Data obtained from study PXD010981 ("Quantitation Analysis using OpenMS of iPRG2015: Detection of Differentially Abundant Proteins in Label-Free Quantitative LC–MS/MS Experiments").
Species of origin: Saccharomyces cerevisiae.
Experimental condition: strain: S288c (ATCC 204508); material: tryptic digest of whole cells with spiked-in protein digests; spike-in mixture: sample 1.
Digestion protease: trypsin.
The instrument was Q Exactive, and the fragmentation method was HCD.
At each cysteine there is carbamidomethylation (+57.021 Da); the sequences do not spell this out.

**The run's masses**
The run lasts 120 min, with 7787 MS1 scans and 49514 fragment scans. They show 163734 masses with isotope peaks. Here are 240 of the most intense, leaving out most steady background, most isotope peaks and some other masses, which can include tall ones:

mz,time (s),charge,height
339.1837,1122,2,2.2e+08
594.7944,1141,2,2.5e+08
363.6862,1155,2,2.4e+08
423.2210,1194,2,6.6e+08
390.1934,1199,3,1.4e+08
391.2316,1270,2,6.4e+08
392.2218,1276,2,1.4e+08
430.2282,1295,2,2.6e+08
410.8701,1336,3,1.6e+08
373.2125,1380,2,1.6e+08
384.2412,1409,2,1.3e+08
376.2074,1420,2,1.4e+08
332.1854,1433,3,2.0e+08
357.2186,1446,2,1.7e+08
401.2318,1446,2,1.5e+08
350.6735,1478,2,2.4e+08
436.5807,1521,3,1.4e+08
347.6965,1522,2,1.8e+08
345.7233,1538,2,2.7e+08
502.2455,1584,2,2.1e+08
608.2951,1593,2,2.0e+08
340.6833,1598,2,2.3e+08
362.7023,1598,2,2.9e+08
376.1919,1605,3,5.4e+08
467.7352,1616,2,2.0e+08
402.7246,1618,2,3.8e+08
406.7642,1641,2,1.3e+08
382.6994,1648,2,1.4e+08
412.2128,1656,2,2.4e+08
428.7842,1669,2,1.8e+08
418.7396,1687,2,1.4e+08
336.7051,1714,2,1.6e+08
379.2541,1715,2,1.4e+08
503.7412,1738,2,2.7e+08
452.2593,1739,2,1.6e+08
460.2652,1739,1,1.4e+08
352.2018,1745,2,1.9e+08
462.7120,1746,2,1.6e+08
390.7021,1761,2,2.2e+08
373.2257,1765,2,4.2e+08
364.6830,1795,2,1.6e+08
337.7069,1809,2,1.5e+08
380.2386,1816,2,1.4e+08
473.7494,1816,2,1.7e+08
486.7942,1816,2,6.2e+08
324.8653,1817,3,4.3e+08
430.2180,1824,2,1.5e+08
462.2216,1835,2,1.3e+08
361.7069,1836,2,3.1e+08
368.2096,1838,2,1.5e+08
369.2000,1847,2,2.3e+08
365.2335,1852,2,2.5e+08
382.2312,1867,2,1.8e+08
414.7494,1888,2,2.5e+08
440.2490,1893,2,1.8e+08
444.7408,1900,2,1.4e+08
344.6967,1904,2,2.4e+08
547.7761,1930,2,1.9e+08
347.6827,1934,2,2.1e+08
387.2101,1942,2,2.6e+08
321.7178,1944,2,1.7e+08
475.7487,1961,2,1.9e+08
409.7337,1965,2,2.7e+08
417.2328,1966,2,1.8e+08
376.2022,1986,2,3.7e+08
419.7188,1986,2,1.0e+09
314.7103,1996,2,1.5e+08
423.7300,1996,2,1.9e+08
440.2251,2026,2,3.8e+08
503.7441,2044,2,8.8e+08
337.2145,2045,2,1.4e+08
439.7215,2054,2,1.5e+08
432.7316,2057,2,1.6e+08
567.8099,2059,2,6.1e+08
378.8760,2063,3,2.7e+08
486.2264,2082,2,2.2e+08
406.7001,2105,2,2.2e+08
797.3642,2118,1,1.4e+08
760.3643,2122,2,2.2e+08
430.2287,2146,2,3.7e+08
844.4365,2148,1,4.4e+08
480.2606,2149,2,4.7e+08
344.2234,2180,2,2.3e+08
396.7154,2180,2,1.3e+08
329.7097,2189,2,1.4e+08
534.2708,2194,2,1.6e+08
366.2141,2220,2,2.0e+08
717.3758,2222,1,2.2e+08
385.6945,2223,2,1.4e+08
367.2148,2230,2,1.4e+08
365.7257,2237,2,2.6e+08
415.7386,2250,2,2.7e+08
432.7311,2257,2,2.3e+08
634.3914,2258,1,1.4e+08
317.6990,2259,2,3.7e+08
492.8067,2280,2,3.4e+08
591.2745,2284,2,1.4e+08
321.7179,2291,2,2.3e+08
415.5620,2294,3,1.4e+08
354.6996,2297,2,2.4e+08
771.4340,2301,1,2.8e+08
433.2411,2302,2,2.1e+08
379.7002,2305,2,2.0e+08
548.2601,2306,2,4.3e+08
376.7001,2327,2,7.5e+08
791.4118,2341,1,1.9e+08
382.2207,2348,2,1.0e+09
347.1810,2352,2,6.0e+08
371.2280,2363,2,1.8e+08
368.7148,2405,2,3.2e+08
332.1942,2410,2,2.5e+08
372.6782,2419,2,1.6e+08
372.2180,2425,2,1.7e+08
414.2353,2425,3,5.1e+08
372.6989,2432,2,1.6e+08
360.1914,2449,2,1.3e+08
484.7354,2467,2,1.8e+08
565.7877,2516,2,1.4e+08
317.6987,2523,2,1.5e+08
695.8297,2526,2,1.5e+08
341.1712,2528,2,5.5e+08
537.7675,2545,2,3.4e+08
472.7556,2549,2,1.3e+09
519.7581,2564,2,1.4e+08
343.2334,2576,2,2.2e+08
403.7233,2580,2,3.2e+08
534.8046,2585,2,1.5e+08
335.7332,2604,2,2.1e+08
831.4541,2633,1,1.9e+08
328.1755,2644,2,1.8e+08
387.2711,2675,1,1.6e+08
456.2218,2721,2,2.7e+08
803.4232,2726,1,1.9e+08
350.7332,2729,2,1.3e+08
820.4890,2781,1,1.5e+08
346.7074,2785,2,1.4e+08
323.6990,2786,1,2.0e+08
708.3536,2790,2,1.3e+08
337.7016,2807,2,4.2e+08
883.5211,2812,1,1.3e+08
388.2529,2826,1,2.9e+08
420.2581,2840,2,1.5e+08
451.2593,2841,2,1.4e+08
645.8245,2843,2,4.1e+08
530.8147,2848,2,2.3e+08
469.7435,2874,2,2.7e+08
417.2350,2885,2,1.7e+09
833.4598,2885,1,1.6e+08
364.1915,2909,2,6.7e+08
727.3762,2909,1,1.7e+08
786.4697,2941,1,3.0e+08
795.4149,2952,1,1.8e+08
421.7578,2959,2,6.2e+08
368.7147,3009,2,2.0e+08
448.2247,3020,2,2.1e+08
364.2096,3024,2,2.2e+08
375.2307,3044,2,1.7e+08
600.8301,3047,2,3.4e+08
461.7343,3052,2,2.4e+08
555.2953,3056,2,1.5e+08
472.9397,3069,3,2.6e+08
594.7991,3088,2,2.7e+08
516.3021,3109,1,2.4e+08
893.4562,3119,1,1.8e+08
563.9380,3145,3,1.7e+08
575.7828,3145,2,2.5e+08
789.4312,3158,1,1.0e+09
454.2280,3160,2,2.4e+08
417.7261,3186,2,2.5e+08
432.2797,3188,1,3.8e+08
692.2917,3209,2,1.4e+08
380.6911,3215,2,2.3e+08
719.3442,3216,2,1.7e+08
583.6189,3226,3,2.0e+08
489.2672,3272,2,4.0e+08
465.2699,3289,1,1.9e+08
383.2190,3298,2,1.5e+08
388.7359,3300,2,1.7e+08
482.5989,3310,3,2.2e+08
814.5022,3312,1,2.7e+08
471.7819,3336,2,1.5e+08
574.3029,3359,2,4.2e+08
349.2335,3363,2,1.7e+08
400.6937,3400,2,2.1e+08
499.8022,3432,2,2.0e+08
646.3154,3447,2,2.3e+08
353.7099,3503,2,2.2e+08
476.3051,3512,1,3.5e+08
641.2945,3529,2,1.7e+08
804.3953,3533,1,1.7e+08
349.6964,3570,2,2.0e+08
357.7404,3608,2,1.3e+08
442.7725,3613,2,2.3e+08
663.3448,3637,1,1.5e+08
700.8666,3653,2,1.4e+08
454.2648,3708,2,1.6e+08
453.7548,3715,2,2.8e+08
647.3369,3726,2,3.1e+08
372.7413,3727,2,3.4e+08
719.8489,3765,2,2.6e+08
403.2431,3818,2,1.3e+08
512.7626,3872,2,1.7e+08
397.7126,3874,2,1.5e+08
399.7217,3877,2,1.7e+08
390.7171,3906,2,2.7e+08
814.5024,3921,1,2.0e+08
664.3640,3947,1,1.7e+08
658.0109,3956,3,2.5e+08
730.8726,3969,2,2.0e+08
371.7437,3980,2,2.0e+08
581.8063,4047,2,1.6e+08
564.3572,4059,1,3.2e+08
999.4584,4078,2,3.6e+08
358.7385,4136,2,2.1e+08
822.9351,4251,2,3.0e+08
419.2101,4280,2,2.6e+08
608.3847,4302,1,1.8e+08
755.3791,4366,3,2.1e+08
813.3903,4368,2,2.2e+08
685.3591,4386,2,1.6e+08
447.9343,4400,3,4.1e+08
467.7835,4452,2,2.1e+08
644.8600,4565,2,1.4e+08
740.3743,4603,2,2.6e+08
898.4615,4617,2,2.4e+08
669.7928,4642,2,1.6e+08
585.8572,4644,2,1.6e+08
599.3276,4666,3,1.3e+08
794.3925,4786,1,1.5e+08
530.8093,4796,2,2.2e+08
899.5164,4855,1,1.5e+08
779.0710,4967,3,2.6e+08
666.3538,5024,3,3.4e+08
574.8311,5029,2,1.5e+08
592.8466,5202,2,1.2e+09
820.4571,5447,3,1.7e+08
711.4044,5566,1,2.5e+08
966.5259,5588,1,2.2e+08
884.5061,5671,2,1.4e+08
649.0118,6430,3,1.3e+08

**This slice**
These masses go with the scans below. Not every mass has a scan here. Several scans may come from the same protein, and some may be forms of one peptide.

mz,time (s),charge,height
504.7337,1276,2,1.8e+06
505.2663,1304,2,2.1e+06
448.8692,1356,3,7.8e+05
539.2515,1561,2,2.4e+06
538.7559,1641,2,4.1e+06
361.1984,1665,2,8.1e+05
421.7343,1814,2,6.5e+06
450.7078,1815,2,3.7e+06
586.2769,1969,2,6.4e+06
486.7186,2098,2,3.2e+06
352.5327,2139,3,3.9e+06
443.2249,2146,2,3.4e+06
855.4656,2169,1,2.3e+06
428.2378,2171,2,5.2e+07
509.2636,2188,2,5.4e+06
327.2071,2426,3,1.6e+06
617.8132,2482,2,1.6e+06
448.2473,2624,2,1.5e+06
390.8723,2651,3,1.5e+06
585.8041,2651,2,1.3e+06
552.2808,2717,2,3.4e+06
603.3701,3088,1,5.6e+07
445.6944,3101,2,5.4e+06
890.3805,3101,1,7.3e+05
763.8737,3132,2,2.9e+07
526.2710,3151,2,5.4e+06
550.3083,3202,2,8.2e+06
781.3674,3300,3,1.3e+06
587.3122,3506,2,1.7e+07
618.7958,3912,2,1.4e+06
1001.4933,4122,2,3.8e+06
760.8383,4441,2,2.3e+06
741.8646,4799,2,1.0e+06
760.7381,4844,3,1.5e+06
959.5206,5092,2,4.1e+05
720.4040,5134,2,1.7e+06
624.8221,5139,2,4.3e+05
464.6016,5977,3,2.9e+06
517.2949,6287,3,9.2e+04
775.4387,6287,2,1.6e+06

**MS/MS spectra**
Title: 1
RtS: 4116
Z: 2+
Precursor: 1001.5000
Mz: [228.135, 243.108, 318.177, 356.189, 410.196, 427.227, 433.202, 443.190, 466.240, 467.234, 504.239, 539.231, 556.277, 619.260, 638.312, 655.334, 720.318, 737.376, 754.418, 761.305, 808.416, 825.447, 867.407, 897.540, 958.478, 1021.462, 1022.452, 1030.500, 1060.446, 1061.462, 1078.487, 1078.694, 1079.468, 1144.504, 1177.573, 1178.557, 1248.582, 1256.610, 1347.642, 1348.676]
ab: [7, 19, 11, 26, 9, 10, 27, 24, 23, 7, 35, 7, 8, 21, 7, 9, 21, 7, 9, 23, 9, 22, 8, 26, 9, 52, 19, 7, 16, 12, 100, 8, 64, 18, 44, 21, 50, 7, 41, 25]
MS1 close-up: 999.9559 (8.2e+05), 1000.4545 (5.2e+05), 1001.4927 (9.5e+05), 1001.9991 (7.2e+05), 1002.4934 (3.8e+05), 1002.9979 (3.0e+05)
Candidate: no reliable match

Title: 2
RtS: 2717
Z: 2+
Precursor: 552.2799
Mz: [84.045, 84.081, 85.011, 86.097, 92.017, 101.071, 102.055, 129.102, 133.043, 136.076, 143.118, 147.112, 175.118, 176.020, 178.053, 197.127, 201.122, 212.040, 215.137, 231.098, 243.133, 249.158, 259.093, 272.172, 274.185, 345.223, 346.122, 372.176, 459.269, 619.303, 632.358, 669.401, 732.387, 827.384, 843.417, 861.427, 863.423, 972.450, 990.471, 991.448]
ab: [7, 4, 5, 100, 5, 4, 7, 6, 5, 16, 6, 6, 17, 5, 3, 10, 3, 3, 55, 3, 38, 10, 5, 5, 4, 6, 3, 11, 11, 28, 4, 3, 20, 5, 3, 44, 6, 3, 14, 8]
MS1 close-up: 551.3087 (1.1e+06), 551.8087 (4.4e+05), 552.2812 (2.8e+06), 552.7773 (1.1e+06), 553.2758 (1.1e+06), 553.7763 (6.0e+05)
Candidate: IEEICNAVR
Estimated confidence: firm, 99%
From: RNA-binding protein MRN1 (MRN1, Q08925)
Labelled peaks: 84.045 [immonium E-H2O] | 86.097 [immonium L/I] | 102.055 [immonium E] | 133.043 [immonium C(cam)] | 175.118 [y1] | 215.137 [a2] | 231.098 [int. EE-CO] | 243.133 [b2] | 259.093 [int. EE] | 274.185 [y2] | 345.223 [y3] | 372.176 [b3] | 459.269 [y4] | 619.303 [y5] | 732.387 [y6] | 843.417 [y7-H2O] | 861.427 [y7] | 972.450 [y8-H2O] | 990.471 [y8]

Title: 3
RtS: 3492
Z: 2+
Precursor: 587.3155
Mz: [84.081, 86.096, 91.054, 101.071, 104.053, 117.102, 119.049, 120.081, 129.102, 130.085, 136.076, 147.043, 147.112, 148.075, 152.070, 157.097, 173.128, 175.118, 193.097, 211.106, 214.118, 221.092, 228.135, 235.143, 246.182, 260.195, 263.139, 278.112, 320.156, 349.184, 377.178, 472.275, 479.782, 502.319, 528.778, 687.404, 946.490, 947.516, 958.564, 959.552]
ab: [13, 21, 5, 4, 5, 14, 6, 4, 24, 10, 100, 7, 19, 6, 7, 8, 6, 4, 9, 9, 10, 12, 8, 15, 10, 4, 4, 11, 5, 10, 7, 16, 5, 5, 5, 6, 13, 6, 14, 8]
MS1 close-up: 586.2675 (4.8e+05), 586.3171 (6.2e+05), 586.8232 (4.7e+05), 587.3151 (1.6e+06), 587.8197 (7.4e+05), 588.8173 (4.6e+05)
Candidate: VQGNCIEILK
Estimated confidence: good, 90%
From: Squalene epoxidase ERG1 (ERG1, P32476)
Labelled peaks: 84.081 [immonium K-NH3] | 86.096 [immonium L/I] | 101.071 [immonium Q] | 129.102 [y1-H2O] | 130.085 [y1-NH3] | 147.112 [y1] | 211.106 [b2-NH3] | 228.135 [b2] | 260.195 [y2] | 502.319 [y4] | 528.778 [y9-H2O++] | 946.490 [y8]

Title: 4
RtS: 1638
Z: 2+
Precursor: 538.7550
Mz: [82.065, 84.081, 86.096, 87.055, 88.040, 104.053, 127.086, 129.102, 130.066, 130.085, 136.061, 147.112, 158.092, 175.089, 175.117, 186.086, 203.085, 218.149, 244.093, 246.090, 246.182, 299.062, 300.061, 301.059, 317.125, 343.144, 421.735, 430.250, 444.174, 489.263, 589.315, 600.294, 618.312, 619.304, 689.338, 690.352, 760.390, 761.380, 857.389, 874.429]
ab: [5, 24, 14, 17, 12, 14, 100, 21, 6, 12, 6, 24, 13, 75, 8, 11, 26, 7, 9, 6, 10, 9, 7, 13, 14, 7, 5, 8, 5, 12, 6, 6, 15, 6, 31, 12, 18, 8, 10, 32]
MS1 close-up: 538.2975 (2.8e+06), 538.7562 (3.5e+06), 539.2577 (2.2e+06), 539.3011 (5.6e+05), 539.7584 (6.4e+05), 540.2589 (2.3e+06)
Candidate: AMNAAENEVK
Estimated confidence: firm, 99%
From: Sphingolipid C4-hydroxylase SUR2 (SUR2, P38992)
Labelled peaks: 84.081 [immonium K-NH3] | 87.055 [immonium N] | 104.053 [immonium M] | 129.102 [y1-H2O] | 130.085 [y1-NH3] | 147.112 [y1] | 158.092 [int. NA-CO] | 175.089 [a2] | 186.086 [int. NA] | 203.085 [b2] | 244.093 [int. EN] | 246.090 [int. MN] | 246.182 [y2] | 317.125 [b3] | 444.174 [int. AENE] | 489.263 [y4] | 600.294 [y5-H2O] | 618.312 [y5] | 689.338 [y6] | 760.390 [y7] | 857.389 [y8-NH3] | 874.429 [y8]

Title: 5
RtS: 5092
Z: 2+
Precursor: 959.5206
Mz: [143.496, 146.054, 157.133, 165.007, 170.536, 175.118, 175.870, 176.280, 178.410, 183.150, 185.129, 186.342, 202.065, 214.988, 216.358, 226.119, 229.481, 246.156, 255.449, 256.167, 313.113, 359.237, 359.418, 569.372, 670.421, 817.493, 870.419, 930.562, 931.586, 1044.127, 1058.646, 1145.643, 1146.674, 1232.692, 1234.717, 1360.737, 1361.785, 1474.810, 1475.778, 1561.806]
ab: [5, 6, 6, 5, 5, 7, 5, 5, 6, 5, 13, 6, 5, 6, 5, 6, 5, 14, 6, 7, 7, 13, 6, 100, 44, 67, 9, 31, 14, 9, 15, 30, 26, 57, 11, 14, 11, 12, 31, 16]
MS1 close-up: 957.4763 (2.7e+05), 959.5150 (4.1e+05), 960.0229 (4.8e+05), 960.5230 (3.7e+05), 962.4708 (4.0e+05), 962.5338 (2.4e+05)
Candidate: IAATSNQSSQLFTPILAR
Estimated confidence: firm, 99%
From: Exocyst complex component EXO70 (EXO70, P19658)
Labelled peaks: 157.133 [a2] | 175.118 [y1] | 185.129 [b2] | 246.156 [y2] | 256.167 [b3] | 359.237 [y3] | 569.372 [y5] | 670.421 [y6] | 817.493 [y7] | 930.562 [y8] | 1058.646 [y9] | 1145.643 [y10] | 1232.692 [y11] | 1360.737 [y12] | 1474.810 [y13] | 1561.806 [y14]

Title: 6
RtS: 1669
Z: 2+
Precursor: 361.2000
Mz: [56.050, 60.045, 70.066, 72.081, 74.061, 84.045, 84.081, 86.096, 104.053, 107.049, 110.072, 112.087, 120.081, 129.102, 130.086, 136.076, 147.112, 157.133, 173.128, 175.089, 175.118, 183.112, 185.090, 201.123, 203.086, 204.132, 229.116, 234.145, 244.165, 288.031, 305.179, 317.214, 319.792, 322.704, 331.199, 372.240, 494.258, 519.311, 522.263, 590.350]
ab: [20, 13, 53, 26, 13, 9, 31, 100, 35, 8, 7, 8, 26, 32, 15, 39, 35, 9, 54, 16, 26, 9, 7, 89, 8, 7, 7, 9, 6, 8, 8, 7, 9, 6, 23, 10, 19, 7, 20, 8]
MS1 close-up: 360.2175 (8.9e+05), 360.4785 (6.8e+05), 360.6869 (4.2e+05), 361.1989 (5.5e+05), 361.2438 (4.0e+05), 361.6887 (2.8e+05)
Candidate: MALTTGK
Estimated confidence: firm, 98%
From: Protein transport protein SEC9 (SEC9, P40357)
Labelled peaks: 74.061 [immonium T] | 84.081 [immonium K-NH3] | 86.096 [immonium L/I] | 104.053 [immonium M] | 129.102 [y1-H2O] | 130.086 [y1-NH3] | 147.112 [y1] | 175.089 [a2] | 203.086 [b2] | 204.132 [y2] | 305.179 [y3] | 519.311 [y5] | 590.350 [y6]

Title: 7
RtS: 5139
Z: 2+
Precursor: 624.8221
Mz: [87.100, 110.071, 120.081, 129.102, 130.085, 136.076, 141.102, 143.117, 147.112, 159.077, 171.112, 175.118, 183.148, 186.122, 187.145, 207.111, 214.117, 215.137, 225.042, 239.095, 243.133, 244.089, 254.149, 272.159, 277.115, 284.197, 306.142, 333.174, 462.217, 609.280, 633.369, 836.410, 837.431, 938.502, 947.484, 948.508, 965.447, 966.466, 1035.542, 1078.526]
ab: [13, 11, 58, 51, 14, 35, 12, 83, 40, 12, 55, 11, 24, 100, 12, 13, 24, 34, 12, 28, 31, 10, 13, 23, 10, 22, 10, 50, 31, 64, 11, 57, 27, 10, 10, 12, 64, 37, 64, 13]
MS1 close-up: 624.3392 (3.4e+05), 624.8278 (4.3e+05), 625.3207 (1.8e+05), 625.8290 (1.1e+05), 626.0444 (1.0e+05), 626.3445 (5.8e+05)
Candidate: GLIENIFEGEK
Estimated confidence: good, 90%
From: Nucleoporin NUP85 (NUP85, P46673)
Labelled peaks: 120.081 [immonium F] | 129.102 [y1-H2O] | 130.085 [y1-NH3] | 143.117 [a2] | 147.112 [y1] | 171.112 [b2] | 215.137 [int. IE-CO] | 243.133 [int. IE] | 277.115 [int. FE] | 284.197 [b3] | 333.174 [y3] | 462.217 [y4] | 609.280 [y5] | 836.410 [y7] | 965.447 [y8] | 1078.526 [y9]

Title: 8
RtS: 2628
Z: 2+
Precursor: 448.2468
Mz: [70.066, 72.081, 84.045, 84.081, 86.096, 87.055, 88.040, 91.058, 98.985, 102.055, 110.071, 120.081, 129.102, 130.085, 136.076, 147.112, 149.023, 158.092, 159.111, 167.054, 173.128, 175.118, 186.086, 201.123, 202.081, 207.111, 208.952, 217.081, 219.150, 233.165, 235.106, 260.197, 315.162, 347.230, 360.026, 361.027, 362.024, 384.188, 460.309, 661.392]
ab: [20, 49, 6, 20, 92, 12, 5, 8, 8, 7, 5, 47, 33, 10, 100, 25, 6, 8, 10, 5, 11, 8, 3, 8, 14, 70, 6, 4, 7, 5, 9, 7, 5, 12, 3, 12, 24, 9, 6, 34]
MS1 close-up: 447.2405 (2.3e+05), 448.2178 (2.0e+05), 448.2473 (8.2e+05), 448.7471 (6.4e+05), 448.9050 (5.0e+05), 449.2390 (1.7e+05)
Candidate: AYSNISLK
Estimated confidence: firm, 98%
From: General negative regulator of transcription subunit 3 (NOT3, P06102)
Labelled peaks: 84.081 [immonium K-NH3] | 86.096 [immonium L/I] | 87.055 [immonium N] | 129.102 [y1-H2O] | 130.085 [y1-NH3] | 136.076 [immonium Y] | 147.112 [y1] | 173.128 [int. IS-CO] | 201.123 [int. IS] | 202.081 [int. SN] | 207.111 [a2] | 235.106 [b2] | 260.197 [y2] | 347.230 [y3] | 460.309 [y4] | 661.392 [y6]

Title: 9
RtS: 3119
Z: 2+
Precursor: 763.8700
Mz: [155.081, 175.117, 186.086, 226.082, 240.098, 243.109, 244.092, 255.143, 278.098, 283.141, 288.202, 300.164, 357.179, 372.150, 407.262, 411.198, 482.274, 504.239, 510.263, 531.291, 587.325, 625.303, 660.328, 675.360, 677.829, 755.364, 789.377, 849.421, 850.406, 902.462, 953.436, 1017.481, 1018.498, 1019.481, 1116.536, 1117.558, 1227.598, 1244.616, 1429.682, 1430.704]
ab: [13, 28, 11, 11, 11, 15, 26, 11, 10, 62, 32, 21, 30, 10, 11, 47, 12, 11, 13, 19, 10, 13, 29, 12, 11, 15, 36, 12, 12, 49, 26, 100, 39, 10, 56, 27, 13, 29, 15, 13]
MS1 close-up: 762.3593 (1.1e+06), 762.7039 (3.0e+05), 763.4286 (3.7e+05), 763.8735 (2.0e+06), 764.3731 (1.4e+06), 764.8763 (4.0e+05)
Candidate: PGQQVDLEENEIR
Estimated confidence: firm, 99%
From: Serine/threonine-protein phosphatase PP1-2 (GLC7, P32598)
Labelled peaks: 155.081 [b2] | 175.117 [y1] | 186.086 [int. GQ] | 226.082 [int. EN-H2O] | 244.092 [int. EN] | 255.143 [a3] | 283.141 [b3] | 288.202 [y2] | 357.179 [int. NEI] | 411.198 [b4] | 482.274 [a5] | 510.263 [b5] | 531.291 [y4] | 625.303 [b6] | 660.328 [y5] | 677.829 [y11-H2O++] | 755.364 [parent-NH3++] | 789.377 [y6] | 849.421 [b8-H2O] | 850.406 [b8-NH3] | 902.462 [y7] | 1017.481 [y8] | 1116.536 [y9] | 1227.598 [y10-NH3] | 1244.616 [y10] | 1429.682 [y12]

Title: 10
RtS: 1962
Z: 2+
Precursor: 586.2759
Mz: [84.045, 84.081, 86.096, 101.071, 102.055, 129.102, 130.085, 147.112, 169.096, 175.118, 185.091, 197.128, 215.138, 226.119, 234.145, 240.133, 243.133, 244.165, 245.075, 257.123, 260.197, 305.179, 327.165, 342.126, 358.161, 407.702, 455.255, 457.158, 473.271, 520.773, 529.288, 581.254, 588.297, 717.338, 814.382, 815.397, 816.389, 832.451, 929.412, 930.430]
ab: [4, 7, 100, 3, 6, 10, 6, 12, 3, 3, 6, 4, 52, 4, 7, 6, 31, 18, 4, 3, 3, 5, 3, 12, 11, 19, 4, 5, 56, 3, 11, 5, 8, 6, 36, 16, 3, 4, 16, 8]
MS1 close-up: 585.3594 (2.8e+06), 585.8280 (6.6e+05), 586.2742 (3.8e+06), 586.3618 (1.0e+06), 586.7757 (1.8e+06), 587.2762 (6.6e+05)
Candidate: IEDPEDPAASK
Estimated confidence: firm, 99%
From: Glycogen phosphorylase (GPH1, P06738)
Labelled peaks: 84.045 [immonium E-H2O] | 84.081 [immonium K-NH3] | 86.096 [immonium L/I] | 102.055 [immonium E] | 129.102 [y1-H2O] | 130.085 [y1-NH3] | 147.112 [y1] | 169.096 [int. PA] | 215.138 [a2] | 234.145 [y2] | 240.133 [int. PAA] | 243.133 [b2] | 245.075 [int. ED] | 305.179 [y3] | 327.165 [int. PAAS] | 342.126 [int. EDP] | 358.161 [b3] | 407.702 [y8++] | 455.255 [y5-H2O] | 457.158 [int. DPED] | 473.271 [y5] | 581.254 [int. PEDPAA] | 588.297 [y6] | 717.338 [y7] | 814.382 [y8] | 929.412 [y9]

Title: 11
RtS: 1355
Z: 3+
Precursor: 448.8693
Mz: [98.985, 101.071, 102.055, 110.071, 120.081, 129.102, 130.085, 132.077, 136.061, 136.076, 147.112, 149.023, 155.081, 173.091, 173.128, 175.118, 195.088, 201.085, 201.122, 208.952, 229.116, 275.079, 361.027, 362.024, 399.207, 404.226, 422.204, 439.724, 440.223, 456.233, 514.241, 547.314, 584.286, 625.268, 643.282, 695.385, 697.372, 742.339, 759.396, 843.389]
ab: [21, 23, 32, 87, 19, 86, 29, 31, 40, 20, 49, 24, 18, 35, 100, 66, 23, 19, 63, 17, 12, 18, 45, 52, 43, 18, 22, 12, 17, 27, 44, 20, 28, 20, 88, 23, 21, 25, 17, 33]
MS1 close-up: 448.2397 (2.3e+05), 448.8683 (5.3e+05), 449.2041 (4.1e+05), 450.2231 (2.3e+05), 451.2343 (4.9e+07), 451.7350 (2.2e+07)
Candidate: NCQVTVEDSHR
Estimated confidence: firm, 99%
From: Transcription initiation factor IIA subunit 2 (TOA2, P32774)
Labelled peaks: 101.071 [immonium Q] | 102.055 [immonium E] | 110.071 [immonium H] | 175.118 [y1] | 275.079 [b2] | 399.207 [y3] | 422.204 [y7++] | 514.241 [y4] | 625.268 [y5-H2O] | 643.282 [y5] | 742.339 [y6] | 843.389 [y7]

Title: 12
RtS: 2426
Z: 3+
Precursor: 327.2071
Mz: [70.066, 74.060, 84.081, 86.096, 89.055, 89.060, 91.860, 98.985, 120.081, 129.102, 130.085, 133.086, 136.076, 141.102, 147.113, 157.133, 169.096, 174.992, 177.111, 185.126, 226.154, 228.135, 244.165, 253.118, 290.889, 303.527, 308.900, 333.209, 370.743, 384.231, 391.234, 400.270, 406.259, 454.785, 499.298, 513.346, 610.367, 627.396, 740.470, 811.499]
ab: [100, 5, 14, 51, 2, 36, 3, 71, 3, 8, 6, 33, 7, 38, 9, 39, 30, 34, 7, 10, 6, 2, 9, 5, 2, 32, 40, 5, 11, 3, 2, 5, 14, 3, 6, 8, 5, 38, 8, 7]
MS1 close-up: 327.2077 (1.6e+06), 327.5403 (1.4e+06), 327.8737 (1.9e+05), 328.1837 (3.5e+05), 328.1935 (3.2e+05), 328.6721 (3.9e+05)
Candidate: APAINLRPK
Estimated confidence: firm, 99%
From: Sphingolipid C4-hydroxylase SUR2 (SUR2, P38992)
Labelled peaks: 70.066 [immonium P] | 74.060 [y1++] | 84.081 [immonium K-NH3] | 86.096 [immonium L/I] | 129.102 [y1-H2O] | 130.085 [y1-NH3] | 141.102 [a2] | 147.113 [y1] | 157.133 [int. AI-CO] | 169.096 [b2] | 185.126 [int. AI] | 226.154 [y2-H2O] | 228.135 [int. IN] | 244.165 [y2] | 303.527 [y8+++] | 370.743 [y6++] | 384.231 [int. NLR] | 400.270 [y3] | 406.259 [y7++] | 454.785 [y8++] | 513.346 [y4] | 610.367 [y5-NH3] | 627.396 [y5] | 740.470 [y6] | 811.499 [y7]

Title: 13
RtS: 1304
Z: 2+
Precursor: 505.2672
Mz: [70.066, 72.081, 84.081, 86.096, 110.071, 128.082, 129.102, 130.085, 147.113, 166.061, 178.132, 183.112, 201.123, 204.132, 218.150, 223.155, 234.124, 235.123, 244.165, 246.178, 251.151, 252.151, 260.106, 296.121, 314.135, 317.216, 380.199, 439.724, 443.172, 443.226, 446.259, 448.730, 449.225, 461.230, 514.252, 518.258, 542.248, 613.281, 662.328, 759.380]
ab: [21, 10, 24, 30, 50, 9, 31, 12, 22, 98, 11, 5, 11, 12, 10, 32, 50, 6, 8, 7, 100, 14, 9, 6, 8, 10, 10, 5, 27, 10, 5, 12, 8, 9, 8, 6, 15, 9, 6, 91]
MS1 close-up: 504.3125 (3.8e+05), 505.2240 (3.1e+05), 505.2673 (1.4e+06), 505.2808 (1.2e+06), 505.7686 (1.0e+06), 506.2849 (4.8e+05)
Candidate: IHPSEEVAK
Estimated confidence: firm, 99%
From: Sphingolipid C4-hydroxylase SUR2 (SUR2, P38992)
Labelled peaks: 70.066 [immonium P] | 72.081 [immonium V] | 84.081 [immonium K-NH3] | 86.096 [immonium L/I] | 110.071 [immonium H] | 129.102 [y1-H2O] | 130.085 [y1-NH3] | 147.113 [y1] | 201.123 [y2-NH3] | 218.150 [y2] | 223.155 [a2] | 251.151 [b2] | 314.135 [int. PSE] | 317.216 [y3] | 380.199 [y7++] | 439.724 [y8-H2O++] | 446.259 [y4] | 448.730 [y8++] | 542.248 [int. PSEEV] | 613.281 [int. PSEEVA] | 662.328 [y6] | 759.380 [y7]

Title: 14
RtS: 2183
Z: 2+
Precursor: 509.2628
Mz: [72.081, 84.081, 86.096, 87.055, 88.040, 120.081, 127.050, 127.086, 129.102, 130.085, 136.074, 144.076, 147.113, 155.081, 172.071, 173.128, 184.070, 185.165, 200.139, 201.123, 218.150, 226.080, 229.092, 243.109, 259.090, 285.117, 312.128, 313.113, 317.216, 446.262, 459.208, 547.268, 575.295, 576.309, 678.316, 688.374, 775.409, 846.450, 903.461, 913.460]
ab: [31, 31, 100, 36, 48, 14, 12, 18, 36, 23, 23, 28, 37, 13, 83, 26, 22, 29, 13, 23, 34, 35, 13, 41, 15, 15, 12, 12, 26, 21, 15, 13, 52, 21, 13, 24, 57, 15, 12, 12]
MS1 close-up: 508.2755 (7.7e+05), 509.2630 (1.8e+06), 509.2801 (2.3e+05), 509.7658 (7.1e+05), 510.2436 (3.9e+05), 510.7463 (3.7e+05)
Candidate: NGASIEEVAK
Estimated confidence: firm, 99%
From: Glycogen phosphorylase (GPH1, P06738)
Labelled peaks: 72.081 [immonium V] | 84.081 [immonium K-NH3] | 86.096 [immonium L/I] | 87.055 [a1] | 129.102 [y1-H2O] | 130.085 [y1-NH3] | 144.076 [a2] | 147.113 [y1] | 172.071 [b2] | 200.139 [y2-H2O] | 201.123 [y2-NH3] | 218.150 [y2] | 226.080 [b3-NH3] | 243.109 [b3] | 259.090 [int. EE] | 312.128 [b4-H2O] | 313.113 [b4-NH3] | 317.216 [y3] | 446.262 [y4] | 459.208 [int. SIEE] | 575.295 [y5] | 688.374 [y6] | 775.409 [y7] | 846.450 [y8] | 903.461 [y9]

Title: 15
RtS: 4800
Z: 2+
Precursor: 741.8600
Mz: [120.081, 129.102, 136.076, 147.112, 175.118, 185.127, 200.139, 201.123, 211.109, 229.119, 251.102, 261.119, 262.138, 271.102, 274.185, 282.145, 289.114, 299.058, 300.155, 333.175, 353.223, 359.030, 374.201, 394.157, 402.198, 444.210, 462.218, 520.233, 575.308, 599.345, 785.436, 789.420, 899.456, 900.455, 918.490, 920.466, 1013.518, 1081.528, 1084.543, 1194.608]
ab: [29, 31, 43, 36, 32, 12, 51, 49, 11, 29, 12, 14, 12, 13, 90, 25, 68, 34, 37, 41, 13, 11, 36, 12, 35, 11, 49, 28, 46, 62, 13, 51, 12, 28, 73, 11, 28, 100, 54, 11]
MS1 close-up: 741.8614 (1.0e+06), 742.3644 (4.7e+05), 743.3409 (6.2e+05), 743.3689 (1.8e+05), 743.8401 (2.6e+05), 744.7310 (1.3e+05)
Candidate: SSNLYETIIEADK
Estimated confidence: good, 90%
From: Nucleoporin NUP85 (NUP85, P46673)
Labelled peaks: 129.102 [y1-H2O] | 136.076 [immonium Y] | 147.112 [y1] | 261.119 [a3] | 262.138 [y2] | 271.102 [b3-H2O] | 289.114 [b3] | 333.175 [y3] | 374.201 [a4] | 394.157 [int. YET] | 402.198 [b4] | 444.210 [y4-H2O] | 462.218 [y4] | 575.308 [y5] | 789.420 [y7] | 900.455 [y8-H2O] | 918.490 [y8] | 1081.528 [y9] | 1194.608 [y10]

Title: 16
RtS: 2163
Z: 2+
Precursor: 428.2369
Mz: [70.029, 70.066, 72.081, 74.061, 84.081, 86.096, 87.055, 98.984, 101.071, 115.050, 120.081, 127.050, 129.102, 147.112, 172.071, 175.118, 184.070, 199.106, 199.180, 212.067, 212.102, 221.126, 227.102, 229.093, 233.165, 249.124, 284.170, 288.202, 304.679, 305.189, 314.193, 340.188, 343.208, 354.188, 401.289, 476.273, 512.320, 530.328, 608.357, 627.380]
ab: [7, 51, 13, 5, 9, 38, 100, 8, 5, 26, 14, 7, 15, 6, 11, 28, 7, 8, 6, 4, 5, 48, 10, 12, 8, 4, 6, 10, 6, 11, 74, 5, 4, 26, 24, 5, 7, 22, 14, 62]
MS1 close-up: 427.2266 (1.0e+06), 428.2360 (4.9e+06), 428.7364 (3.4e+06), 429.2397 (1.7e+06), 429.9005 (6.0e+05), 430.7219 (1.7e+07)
Candidate: GGNPELIR
Estimated confidence: firm, 99%
From: Serine--tRNA ligase, cytoplasmic (SES1, P07284)
Labelled peaks: 70.066 [immonium P] | 86.096 [immonium L/I] | 87.055 [a2] | 115.050 [b2] | 172.071 [int. GN] | 175.118 [y1] | 199.106 [int. PE-CO] | 212.067 [b3-NH3] | 212.102 [int. NP] | 227.102 [int. PE] | 229.093 [b3] | 288.202 [y2] | 305.189 [y5-H2O++] | 314.193 [y5++] | 340.188 [int. PEL] | 401.289 [y3] | 512.320 [y4-H2O] | 530.328 [y4] | 627.380 [y5]

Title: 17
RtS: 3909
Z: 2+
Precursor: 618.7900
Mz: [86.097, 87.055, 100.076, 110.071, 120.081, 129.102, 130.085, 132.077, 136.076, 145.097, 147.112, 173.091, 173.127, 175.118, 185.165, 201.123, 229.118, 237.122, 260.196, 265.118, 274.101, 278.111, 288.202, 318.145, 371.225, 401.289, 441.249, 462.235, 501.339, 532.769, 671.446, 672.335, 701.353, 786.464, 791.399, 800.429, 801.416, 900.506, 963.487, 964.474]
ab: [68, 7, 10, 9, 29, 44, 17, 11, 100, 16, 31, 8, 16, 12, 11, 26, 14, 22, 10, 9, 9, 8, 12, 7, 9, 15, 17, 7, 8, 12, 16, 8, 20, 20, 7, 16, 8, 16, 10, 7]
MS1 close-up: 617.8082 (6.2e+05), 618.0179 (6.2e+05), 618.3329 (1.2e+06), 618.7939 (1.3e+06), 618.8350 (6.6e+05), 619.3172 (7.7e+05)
Candidate: unidentified

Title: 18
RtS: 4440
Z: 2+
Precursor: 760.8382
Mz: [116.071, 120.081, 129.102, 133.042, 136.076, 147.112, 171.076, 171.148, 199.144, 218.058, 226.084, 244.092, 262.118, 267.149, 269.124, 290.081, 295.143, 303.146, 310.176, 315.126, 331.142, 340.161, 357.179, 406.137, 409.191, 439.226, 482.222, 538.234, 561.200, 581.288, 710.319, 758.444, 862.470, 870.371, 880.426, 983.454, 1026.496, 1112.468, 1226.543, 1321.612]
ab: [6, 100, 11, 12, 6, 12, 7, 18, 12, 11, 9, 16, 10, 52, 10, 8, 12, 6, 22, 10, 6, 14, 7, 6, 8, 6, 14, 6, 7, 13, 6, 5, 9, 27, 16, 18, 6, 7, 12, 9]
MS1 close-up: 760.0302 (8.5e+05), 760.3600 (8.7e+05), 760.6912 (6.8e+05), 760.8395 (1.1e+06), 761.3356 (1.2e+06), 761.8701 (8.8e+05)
Candidate: FFNEICEVGDYK
Estimated confidence: firm, 99%
From: General negative regulator of transcription subunit 3 (NOT3, P06102)
Labelled peaks: 120.081 [immonium F] | 129.102 [y1-H2O] | 133.042 [immonium C(cam)] | 136.076 [immonium Y] | 147.112 [y1] | 226.084 [int. NE-H2O] | 244.092 [int. NE] | 262.118 [int. FN] | 267.149 [a2] | 290.081 [int. CE] | 295.143 [b2] | 310.176 [y2] | 357.179 [int. NEI] | 409.191 [b3] | 482.222 [y4] | 538.234 [b4] | 581.288 [y5] | 870.371 [y7] | 983.454 [y8] | 1226.543 [y10]

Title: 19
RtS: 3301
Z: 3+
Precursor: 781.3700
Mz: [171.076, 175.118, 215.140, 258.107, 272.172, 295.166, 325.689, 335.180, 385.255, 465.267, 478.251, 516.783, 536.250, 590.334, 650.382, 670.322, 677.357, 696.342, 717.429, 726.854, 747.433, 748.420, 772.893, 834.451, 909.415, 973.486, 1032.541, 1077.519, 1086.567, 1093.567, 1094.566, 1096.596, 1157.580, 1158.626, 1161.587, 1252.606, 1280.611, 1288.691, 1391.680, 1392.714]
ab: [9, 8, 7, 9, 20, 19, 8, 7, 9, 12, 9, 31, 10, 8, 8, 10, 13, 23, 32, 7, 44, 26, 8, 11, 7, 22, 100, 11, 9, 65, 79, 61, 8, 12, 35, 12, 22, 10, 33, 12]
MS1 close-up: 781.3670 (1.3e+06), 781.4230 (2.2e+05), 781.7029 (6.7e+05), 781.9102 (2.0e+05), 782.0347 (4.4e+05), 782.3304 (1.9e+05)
Candidate: STSTTNDMITEEPTSPHQIPR
Estimated confidence: firm, 99%
From: Glycogen phosphorylase (GPH1, P06738)
Labelled peaks: 171.076 [b2-H2O] | 175.118 [y1] | 258.107 [b3-H2O] | 272.172 [y2] | 325.689 [y5++] | 385.255 [y3] | 516.783 [y9++] | 650.382 [y5] | 696.342 [y12++] | 747.433 [y6] | 834.451 [y7] | 1032.541 [y9] | 1077.519 [y19++] | 1161.587 [y10] | 1391.680 [y12]

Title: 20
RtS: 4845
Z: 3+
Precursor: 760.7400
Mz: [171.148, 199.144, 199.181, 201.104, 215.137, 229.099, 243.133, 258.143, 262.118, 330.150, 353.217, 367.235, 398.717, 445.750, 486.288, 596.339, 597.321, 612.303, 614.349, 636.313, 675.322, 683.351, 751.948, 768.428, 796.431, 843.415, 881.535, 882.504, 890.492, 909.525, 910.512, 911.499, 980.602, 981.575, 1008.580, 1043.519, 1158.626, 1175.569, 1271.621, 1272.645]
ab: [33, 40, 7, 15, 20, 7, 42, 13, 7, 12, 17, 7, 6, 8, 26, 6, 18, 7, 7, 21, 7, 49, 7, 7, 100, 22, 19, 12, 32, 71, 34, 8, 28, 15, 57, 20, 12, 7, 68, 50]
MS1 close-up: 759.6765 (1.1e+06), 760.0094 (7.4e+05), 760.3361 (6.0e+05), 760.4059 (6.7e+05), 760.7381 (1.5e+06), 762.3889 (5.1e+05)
Candidate: RDPVSGAILVPMTVNDQPIEK selected as M+1
Estimated confidence: good, 90%
From: Nucleoporin NUP85 (NUP85, P46673)
Labelled peaks: 201.104 [int. PM-CO] | 215.137 [int. IE-CO] | 229.099 [int. PM] | 243.133 [int. IE] | 258.143 [y2-H2O] | 398.717 [b8++] | 486.288 [y4] | 596.339 [y5-H2O] | 597.321 [y5-NH3] | 612.303 [b6] | 614.349 [y5] | 636.313 [y11++] | 683.351 [b7] | 768.428 [a8] | 796.431 [b8] | 843.415 [y7] | 909.525 [b9] | 1008.580 [b10] | 1043.519 [y9] | 1271.621 [y11]

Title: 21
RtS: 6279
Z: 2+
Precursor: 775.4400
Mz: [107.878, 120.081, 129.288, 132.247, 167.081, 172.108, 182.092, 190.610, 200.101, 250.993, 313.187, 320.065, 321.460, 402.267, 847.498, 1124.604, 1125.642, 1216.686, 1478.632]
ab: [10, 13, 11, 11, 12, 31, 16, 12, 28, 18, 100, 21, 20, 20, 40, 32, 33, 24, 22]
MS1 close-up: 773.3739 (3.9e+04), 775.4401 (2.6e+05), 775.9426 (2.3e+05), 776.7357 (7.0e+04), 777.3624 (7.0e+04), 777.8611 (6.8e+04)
Candidate: QALINYGLQFLAAK
Estimated confidence: good, 90%
From: Serine--tRNA ligase, cytoplasmic (SES1, P07284)
Labelled peaks: 120.081 [immonium F] | 172.108 [a2] | 182.092 [b2-H2O] | 200.101 [b2] | 313.187 [b3] | 402.267 [y4] | 847.498 [y8] | 1124.604 [y10]

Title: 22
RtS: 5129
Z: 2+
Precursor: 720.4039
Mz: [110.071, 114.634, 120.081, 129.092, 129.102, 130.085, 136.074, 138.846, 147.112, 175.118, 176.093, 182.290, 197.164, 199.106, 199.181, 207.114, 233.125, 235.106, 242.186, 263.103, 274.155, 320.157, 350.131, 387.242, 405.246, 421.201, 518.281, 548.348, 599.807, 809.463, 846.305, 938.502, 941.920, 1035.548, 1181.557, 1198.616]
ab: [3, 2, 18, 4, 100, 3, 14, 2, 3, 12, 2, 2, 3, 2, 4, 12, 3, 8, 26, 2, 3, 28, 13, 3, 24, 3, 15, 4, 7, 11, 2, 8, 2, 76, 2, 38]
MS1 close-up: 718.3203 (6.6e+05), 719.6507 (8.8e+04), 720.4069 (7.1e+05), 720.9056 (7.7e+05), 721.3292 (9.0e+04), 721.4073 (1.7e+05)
Candidate: IKYPENFFILR
Estimated confidence: tentative, 60%
Alternatives: IKYPENFFLLR, tentative, 40%
The I/L forms fit the peaks equally well.
From: Serine/threonine-protein phosphatase PP1-2 (GLC7, P32598) (or a close relative)
Labelled peaks for the leading candidate: 120.081 [immonium F] | 136.074 [immonium Y] | 175.118 [y1] | 242.186 [b2] | 405.246 [b3] | 518.281 [y8++] | 548.348 [y4] | 599.807 [y9++] | 809.463 [y6] | 938.502 [y7] | 1035.548 [y8] | 1198.616 [y9]

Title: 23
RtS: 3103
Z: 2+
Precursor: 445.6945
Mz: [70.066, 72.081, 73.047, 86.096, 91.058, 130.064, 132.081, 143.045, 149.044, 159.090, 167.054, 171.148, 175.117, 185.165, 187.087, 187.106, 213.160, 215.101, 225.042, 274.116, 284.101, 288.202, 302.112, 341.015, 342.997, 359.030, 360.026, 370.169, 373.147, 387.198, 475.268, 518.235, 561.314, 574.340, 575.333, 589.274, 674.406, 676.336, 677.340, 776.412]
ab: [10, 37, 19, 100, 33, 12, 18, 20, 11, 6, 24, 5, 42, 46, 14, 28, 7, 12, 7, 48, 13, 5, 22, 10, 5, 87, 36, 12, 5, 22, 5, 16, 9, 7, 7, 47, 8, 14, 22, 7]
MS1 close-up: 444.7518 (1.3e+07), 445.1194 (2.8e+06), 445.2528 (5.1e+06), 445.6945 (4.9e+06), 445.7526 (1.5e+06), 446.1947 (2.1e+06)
Candidate: DWAMPDR
Estimated confidence: firm, 98%
From: Squalene epoxidase ERG1 (ERG1, P32476)
Labelled peaks: 70.066 [immonium P] | 159.090 [immonium W] | 175.117 [y1] | 274.116 [a2] | 284.101 [b2-H2O] | 302.112 [b2] | 370.169 [y3-NH3] | 373.147 [b3] | 387.198 [y3] | 518.235 [y4] | 589.274 [y5]

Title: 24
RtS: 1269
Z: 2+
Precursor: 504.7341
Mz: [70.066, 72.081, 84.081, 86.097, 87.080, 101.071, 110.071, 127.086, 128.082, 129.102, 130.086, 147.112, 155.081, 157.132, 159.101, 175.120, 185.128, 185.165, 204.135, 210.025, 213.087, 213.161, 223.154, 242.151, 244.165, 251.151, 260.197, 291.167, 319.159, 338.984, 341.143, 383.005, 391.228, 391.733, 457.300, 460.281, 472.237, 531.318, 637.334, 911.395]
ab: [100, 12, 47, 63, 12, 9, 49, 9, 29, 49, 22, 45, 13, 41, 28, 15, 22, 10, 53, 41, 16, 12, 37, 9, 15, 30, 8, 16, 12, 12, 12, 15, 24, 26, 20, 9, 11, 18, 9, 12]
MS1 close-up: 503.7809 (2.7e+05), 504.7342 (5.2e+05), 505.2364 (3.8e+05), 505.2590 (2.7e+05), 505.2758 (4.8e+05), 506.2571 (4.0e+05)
Candidate: PDQVYDGSK
Estimated confidence: firm, 98%
From: 6,7-dimethyl-8-ribityllumazine synthase (RIB4, P50861)
Labelled peaks: 70.066 [immonium P] | 72.081 [immonium V] | 84.081 [immonium K-NH3] | 101.071 [immonium Q] | 129.102 [y1-H2O] | 130.086 [y1-NH3] | 147.112 [y1] | 213.087 [b2] | 291.167 [y3] | 341.143 [b3] | 911.395 [y8]

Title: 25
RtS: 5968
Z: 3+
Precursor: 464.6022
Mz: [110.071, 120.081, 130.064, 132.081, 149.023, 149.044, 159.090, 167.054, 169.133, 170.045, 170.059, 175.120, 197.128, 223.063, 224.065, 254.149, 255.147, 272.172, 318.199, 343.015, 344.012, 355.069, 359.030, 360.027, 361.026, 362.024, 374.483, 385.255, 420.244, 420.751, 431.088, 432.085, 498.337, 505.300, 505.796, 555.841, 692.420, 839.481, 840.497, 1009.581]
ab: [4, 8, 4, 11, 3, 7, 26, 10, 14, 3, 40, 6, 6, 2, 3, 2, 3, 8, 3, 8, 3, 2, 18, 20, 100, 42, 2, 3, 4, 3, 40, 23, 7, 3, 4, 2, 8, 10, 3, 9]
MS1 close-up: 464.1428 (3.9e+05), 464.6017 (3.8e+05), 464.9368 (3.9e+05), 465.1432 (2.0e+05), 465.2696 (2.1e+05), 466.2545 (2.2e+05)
Candidate: WPVGLFGHLLPR
Estimated confidence: firm, 99%
From: Glycogen phosphorylase (GPH1, P06738)
Labelled peaks: 110.071 [immonium H] | 120.081 [immonium F] | 159.090 [immonium W] | 175.120 [y1] | 254.149 [int. PVG] | 255.147 [y2-NH3] | 272.172 [y2] | 318.199 [y5++] | 385.255 [y3] | 420.244 [y7++] | 498.337 [y4] | 505.300 [y9++] | 692.420 [y6] | 839.481 [y7] | 1009.581 [y9]

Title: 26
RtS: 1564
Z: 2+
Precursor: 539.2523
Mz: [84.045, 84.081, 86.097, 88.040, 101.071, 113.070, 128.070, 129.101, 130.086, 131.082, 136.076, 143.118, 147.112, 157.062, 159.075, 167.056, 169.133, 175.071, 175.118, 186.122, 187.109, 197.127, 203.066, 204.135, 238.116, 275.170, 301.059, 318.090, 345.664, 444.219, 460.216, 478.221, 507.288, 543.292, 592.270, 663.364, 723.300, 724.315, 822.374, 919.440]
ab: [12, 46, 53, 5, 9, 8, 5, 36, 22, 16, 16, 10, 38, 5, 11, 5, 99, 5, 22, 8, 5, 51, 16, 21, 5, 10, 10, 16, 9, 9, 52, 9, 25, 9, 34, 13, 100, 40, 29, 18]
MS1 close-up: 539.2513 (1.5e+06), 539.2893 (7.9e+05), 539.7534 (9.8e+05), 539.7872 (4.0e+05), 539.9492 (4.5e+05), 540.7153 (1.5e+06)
Candidate: GTPVMNSSER
Estimated confidence: firm, 99%
From: Ethanolamine-phosphate cytidylyltransferase (ECT1, P33412)
Labelled peaks: 84.045 [immonium E-H2O] | 131.082 [a2] | 159.075 [b2] | 175.118 [y1] | 238.116 [b3-H2O] | 460.216 [y8++] | 478.221 [y4] | 592.270 [y5] | 723.300 [y6] | 822.374 [y7]

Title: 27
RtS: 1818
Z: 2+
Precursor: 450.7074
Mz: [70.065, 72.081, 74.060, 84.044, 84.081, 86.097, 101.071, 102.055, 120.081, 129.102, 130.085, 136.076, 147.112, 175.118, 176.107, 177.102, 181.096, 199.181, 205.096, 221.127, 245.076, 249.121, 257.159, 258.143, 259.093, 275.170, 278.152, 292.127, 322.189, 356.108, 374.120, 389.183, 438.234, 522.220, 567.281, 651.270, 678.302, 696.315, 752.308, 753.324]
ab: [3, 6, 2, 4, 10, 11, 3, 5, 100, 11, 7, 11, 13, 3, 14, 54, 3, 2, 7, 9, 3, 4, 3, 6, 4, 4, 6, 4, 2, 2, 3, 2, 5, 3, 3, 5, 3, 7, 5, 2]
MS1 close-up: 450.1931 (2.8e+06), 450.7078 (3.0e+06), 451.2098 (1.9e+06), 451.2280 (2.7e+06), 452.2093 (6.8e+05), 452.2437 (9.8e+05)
Candidate: GFEEYQK
Estimated confidence: firm, 99%
From: Sphingolipid C4-hydroxylase SUR2 (SUR2, P38992)
Labelled peaks: 84.044 [immonium E-H2O] | 84.081 [immonium K-NH3] | 101.071 [immonium Q] | 102.055 [immonium E] | 120.081 [immonium F] | 129.102 [y1-H2O] | 130.085 [y1-NH3] | 136.076 [immonium Y] | 147.112 [y1] | 177.102 [a2] | 205.096 [b2] | 257.159 [y2-H2O] | 258.143 [y2-NH3] | 259.093 [int. EE] | 275.170 [y2] | 292.127 [int. YQ] | 438.234 [y3] | 567.281 [y4] | 678.302 [y5-H2O] | 696.315 [y5]

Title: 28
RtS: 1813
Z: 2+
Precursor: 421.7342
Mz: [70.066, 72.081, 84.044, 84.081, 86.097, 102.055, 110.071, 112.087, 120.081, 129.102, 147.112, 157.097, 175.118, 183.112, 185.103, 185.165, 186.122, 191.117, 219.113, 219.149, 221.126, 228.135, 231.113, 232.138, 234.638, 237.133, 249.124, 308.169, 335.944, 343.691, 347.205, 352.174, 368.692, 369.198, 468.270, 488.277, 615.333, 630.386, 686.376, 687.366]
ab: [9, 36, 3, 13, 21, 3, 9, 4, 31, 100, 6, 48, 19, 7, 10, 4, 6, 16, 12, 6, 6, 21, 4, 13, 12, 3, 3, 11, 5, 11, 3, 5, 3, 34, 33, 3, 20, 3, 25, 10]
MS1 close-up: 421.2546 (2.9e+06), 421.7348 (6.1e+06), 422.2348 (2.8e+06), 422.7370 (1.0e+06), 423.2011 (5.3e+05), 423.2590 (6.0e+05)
Candidate: GVAFVHGR
Estimated confidence: firm, 99%
From: Squalene epoxidase ERG1 (ERG1, P32476)
Labelled peaks: 72.081 [immonium V] | 110.071 [immonium H] | 112.087 [immonium R-NH3] | 120.081 [immonium F] | 129.102 [a2] | 157.097 [b2] | 175.118 [y1] | 191.117 [int. AF-CO] | 219.113 [int. AF] | 228.135 [b3] | 232.138 [y2] | 234.638 [y4++] | 237.133 [int. VH] | 308.169 [y5++] | 343.691 [y6++] | 352.174 [y3-NH3] | 369.198 [y3] | 468.270 [y4] | 615.333 [y5] | 686.376 [y6]

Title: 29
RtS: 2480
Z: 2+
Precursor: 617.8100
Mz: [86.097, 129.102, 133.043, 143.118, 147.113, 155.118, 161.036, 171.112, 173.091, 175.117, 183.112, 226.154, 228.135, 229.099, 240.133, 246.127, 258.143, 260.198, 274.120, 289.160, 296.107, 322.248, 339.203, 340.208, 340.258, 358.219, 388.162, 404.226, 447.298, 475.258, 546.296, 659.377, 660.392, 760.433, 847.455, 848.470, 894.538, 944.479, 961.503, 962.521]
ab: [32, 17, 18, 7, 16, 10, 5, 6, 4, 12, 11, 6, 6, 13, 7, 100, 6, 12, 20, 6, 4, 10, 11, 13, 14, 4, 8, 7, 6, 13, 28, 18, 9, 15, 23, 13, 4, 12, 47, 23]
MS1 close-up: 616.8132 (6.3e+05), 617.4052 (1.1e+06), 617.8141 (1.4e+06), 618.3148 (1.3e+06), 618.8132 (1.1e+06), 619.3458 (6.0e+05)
Candidate: CLNSTLAATQR
Estimated confidence: firm, 99%
From: Serine--tRNA ligase, cytoplasmic (SES1, P07284)
Labelled peaks: 86.097 [immonium L/I] | 133.043 [a1] | 173.091 [int. AT] | 175.117 [y1] | 246.127 [a2] | 274.120 [b2] | 388.162 [b3] | 404.226 [y3] | 475.258 [y4] | 546.296 [y5] | 659.377 [y6] | 760.433 [y7] | 847.455 [y8] | 944.479 [y9-NH3] | 961.503 [y9]

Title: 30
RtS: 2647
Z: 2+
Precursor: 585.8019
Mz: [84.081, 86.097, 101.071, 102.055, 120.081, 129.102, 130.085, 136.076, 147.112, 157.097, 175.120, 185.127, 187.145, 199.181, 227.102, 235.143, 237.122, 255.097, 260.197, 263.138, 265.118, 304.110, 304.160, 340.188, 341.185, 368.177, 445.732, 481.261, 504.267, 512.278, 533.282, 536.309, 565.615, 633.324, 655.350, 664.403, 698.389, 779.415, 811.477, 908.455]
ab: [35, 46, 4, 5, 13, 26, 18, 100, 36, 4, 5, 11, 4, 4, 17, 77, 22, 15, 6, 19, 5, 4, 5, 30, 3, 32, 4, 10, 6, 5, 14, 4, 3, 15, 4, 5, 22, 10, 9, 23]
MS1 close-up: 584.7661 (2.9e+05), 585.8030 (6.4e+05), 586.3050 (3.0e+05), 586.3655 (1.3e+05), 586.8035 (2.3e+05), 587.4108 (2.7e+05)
Candidate: YVEDKEFLK
Estimated confidence: firm, 99%
From: Glycogen phosphorylase (GPH1, P06738)
Labelled peaks: 84.081 [immonium K-NH3] | 86.097 [immonium L/I] | 102.055 [immonium E] | 120.081 [immonium F] | 129.102 [y1-H2O] | 130.085 [y1-NH3] | 136.076 [immonium Y] | 147.112 [y1] | 235.143 [a2] | 260.197 [y2] | 263.138 [b2] | 445.732 [y7-H2O++] | 504.267 [y8++] | 536.309 [y4] | 664.403 [y5] | 779.415 [y6] | 908.455 [y7]

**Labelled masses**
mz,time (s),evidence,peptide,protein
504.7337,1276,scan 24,PDQVYDGSK,RIB4
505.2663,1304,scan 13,IHPSEEVAK,SUR2
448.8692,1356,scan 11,NCQVTVEDSHR,TOA2
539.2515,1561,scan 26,GTPVMNSSER,ECT1
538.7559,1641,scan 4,AMNAAENEVK,SUR2
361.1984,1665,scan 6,MALTTGK,SEC9
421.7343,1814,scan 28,GVAFVHGR,ERG1
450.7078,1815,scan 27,GFEEYQK,SUR2
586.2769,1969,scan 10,IEDPEDPAASK,GPH1
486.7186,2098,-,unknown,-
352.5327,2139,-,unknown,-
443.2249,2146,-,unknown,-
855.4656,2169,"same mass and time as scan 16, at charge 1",GGNPELIR,SES1
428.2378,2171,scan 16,GGNPELIR,SES1
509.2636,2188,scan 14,NGASIEEVAK,GPH1
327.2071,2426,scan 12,APAINLRPK,SUR2
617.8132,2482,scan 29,CLNSTLAATQR,SES1
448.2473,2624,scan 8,AYSNISLK,NOT3
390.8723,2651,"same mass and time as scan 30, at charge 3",YVEDKEFLK,GPH1
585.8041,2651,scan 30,YVEDKEFLK,GPH1
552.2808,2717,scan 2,IEEICNAVR,MRN1
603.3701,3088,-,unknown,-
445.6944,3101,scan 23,DWAMPDR,ERG1
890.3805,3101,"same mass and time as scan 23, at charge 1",DWAMPDR,ERG1
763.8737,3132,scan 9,PGQQVDLEENEIR,GLC7
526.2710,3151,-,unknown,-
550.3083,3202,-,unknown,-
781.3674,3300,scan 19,STSTTNDMITEEPTSPHQIPR,GPH1
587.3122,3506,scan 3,VQGNCIEILK,ERG1
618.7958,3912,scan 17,unknown,-
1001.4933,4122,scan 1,unknown,-
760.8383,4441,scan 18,FFNEICEVGDYK,NOT3
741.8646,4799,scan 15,SSNLYETIIEADK,NUP85
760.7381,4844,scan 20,RDPVSGAILVPMTVNDQPIEK selected as M+1,NUP85
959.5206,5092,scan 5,IAATSNQSSQLFTPILAR,EXO70
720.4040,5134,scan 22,IKYPENFFILR (I or L uncertain),GLC7 (or a close relative)
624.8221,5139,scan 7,GLIENIFEGEK,NUP85
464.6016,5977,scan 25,WPVGLFGHLLPR,GPH1
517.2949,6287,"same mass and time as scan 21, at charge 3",QALINYGLQFLAAK,SES1
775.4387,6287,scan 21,QALINYGLQFLAAK,SES1

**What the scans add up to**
- Scans 3, 23 and 28: 3 peptides of Squalene epoxidase ERG1 (ERG1, P32476). These scans cover residues 50-56, 145-152 and 170-179 of its 496 residues.
- Scans 4, 12, 13 and 27: 4 peptides of Sphingolipid C4-hydroxylase SUR2 (SUR2, P38992). These scans cover residues 31-39, 81-89, 301-307 and 337-346 of its 349 residues.
- Scans 7, 15 and 20: 3 peptides of Nucleoporin NUP85 (NUP85, P46673). These scans cover residues 40-60, 428-438 and 706-718 of its 744 residues.
- Scans 8 and 18: 2 peptides of General negative regulator of transcription subunit 3 (NOT3, P06102). These scans cover residues 102-109 and 751-762 of its 836 residues.
- Scans 9 and 22: 2 peptides of Serine/threonine-protein phosphatase PP1-2 (GLC7, P32598). These scans cover residues 23-35 and 111-121 of its 312 residues. 1 of the peptides could also come from a close relative.
- Scans 10, 14, 19, 25 and 30: 5 peptides of Glycogen phosphorylase (GPH1, P06738). These scans cover residues 5-25, 144-154, 438-449, 580-588 and 658-667 of its 902 residues.
- Scans 16, 21 and 29: 3 peptides of Serine--tRNA ligase, cytoplasmic (SES1, P07284). These scans cover residues 12-19, 189-202 and 400-410 of its 462 residues.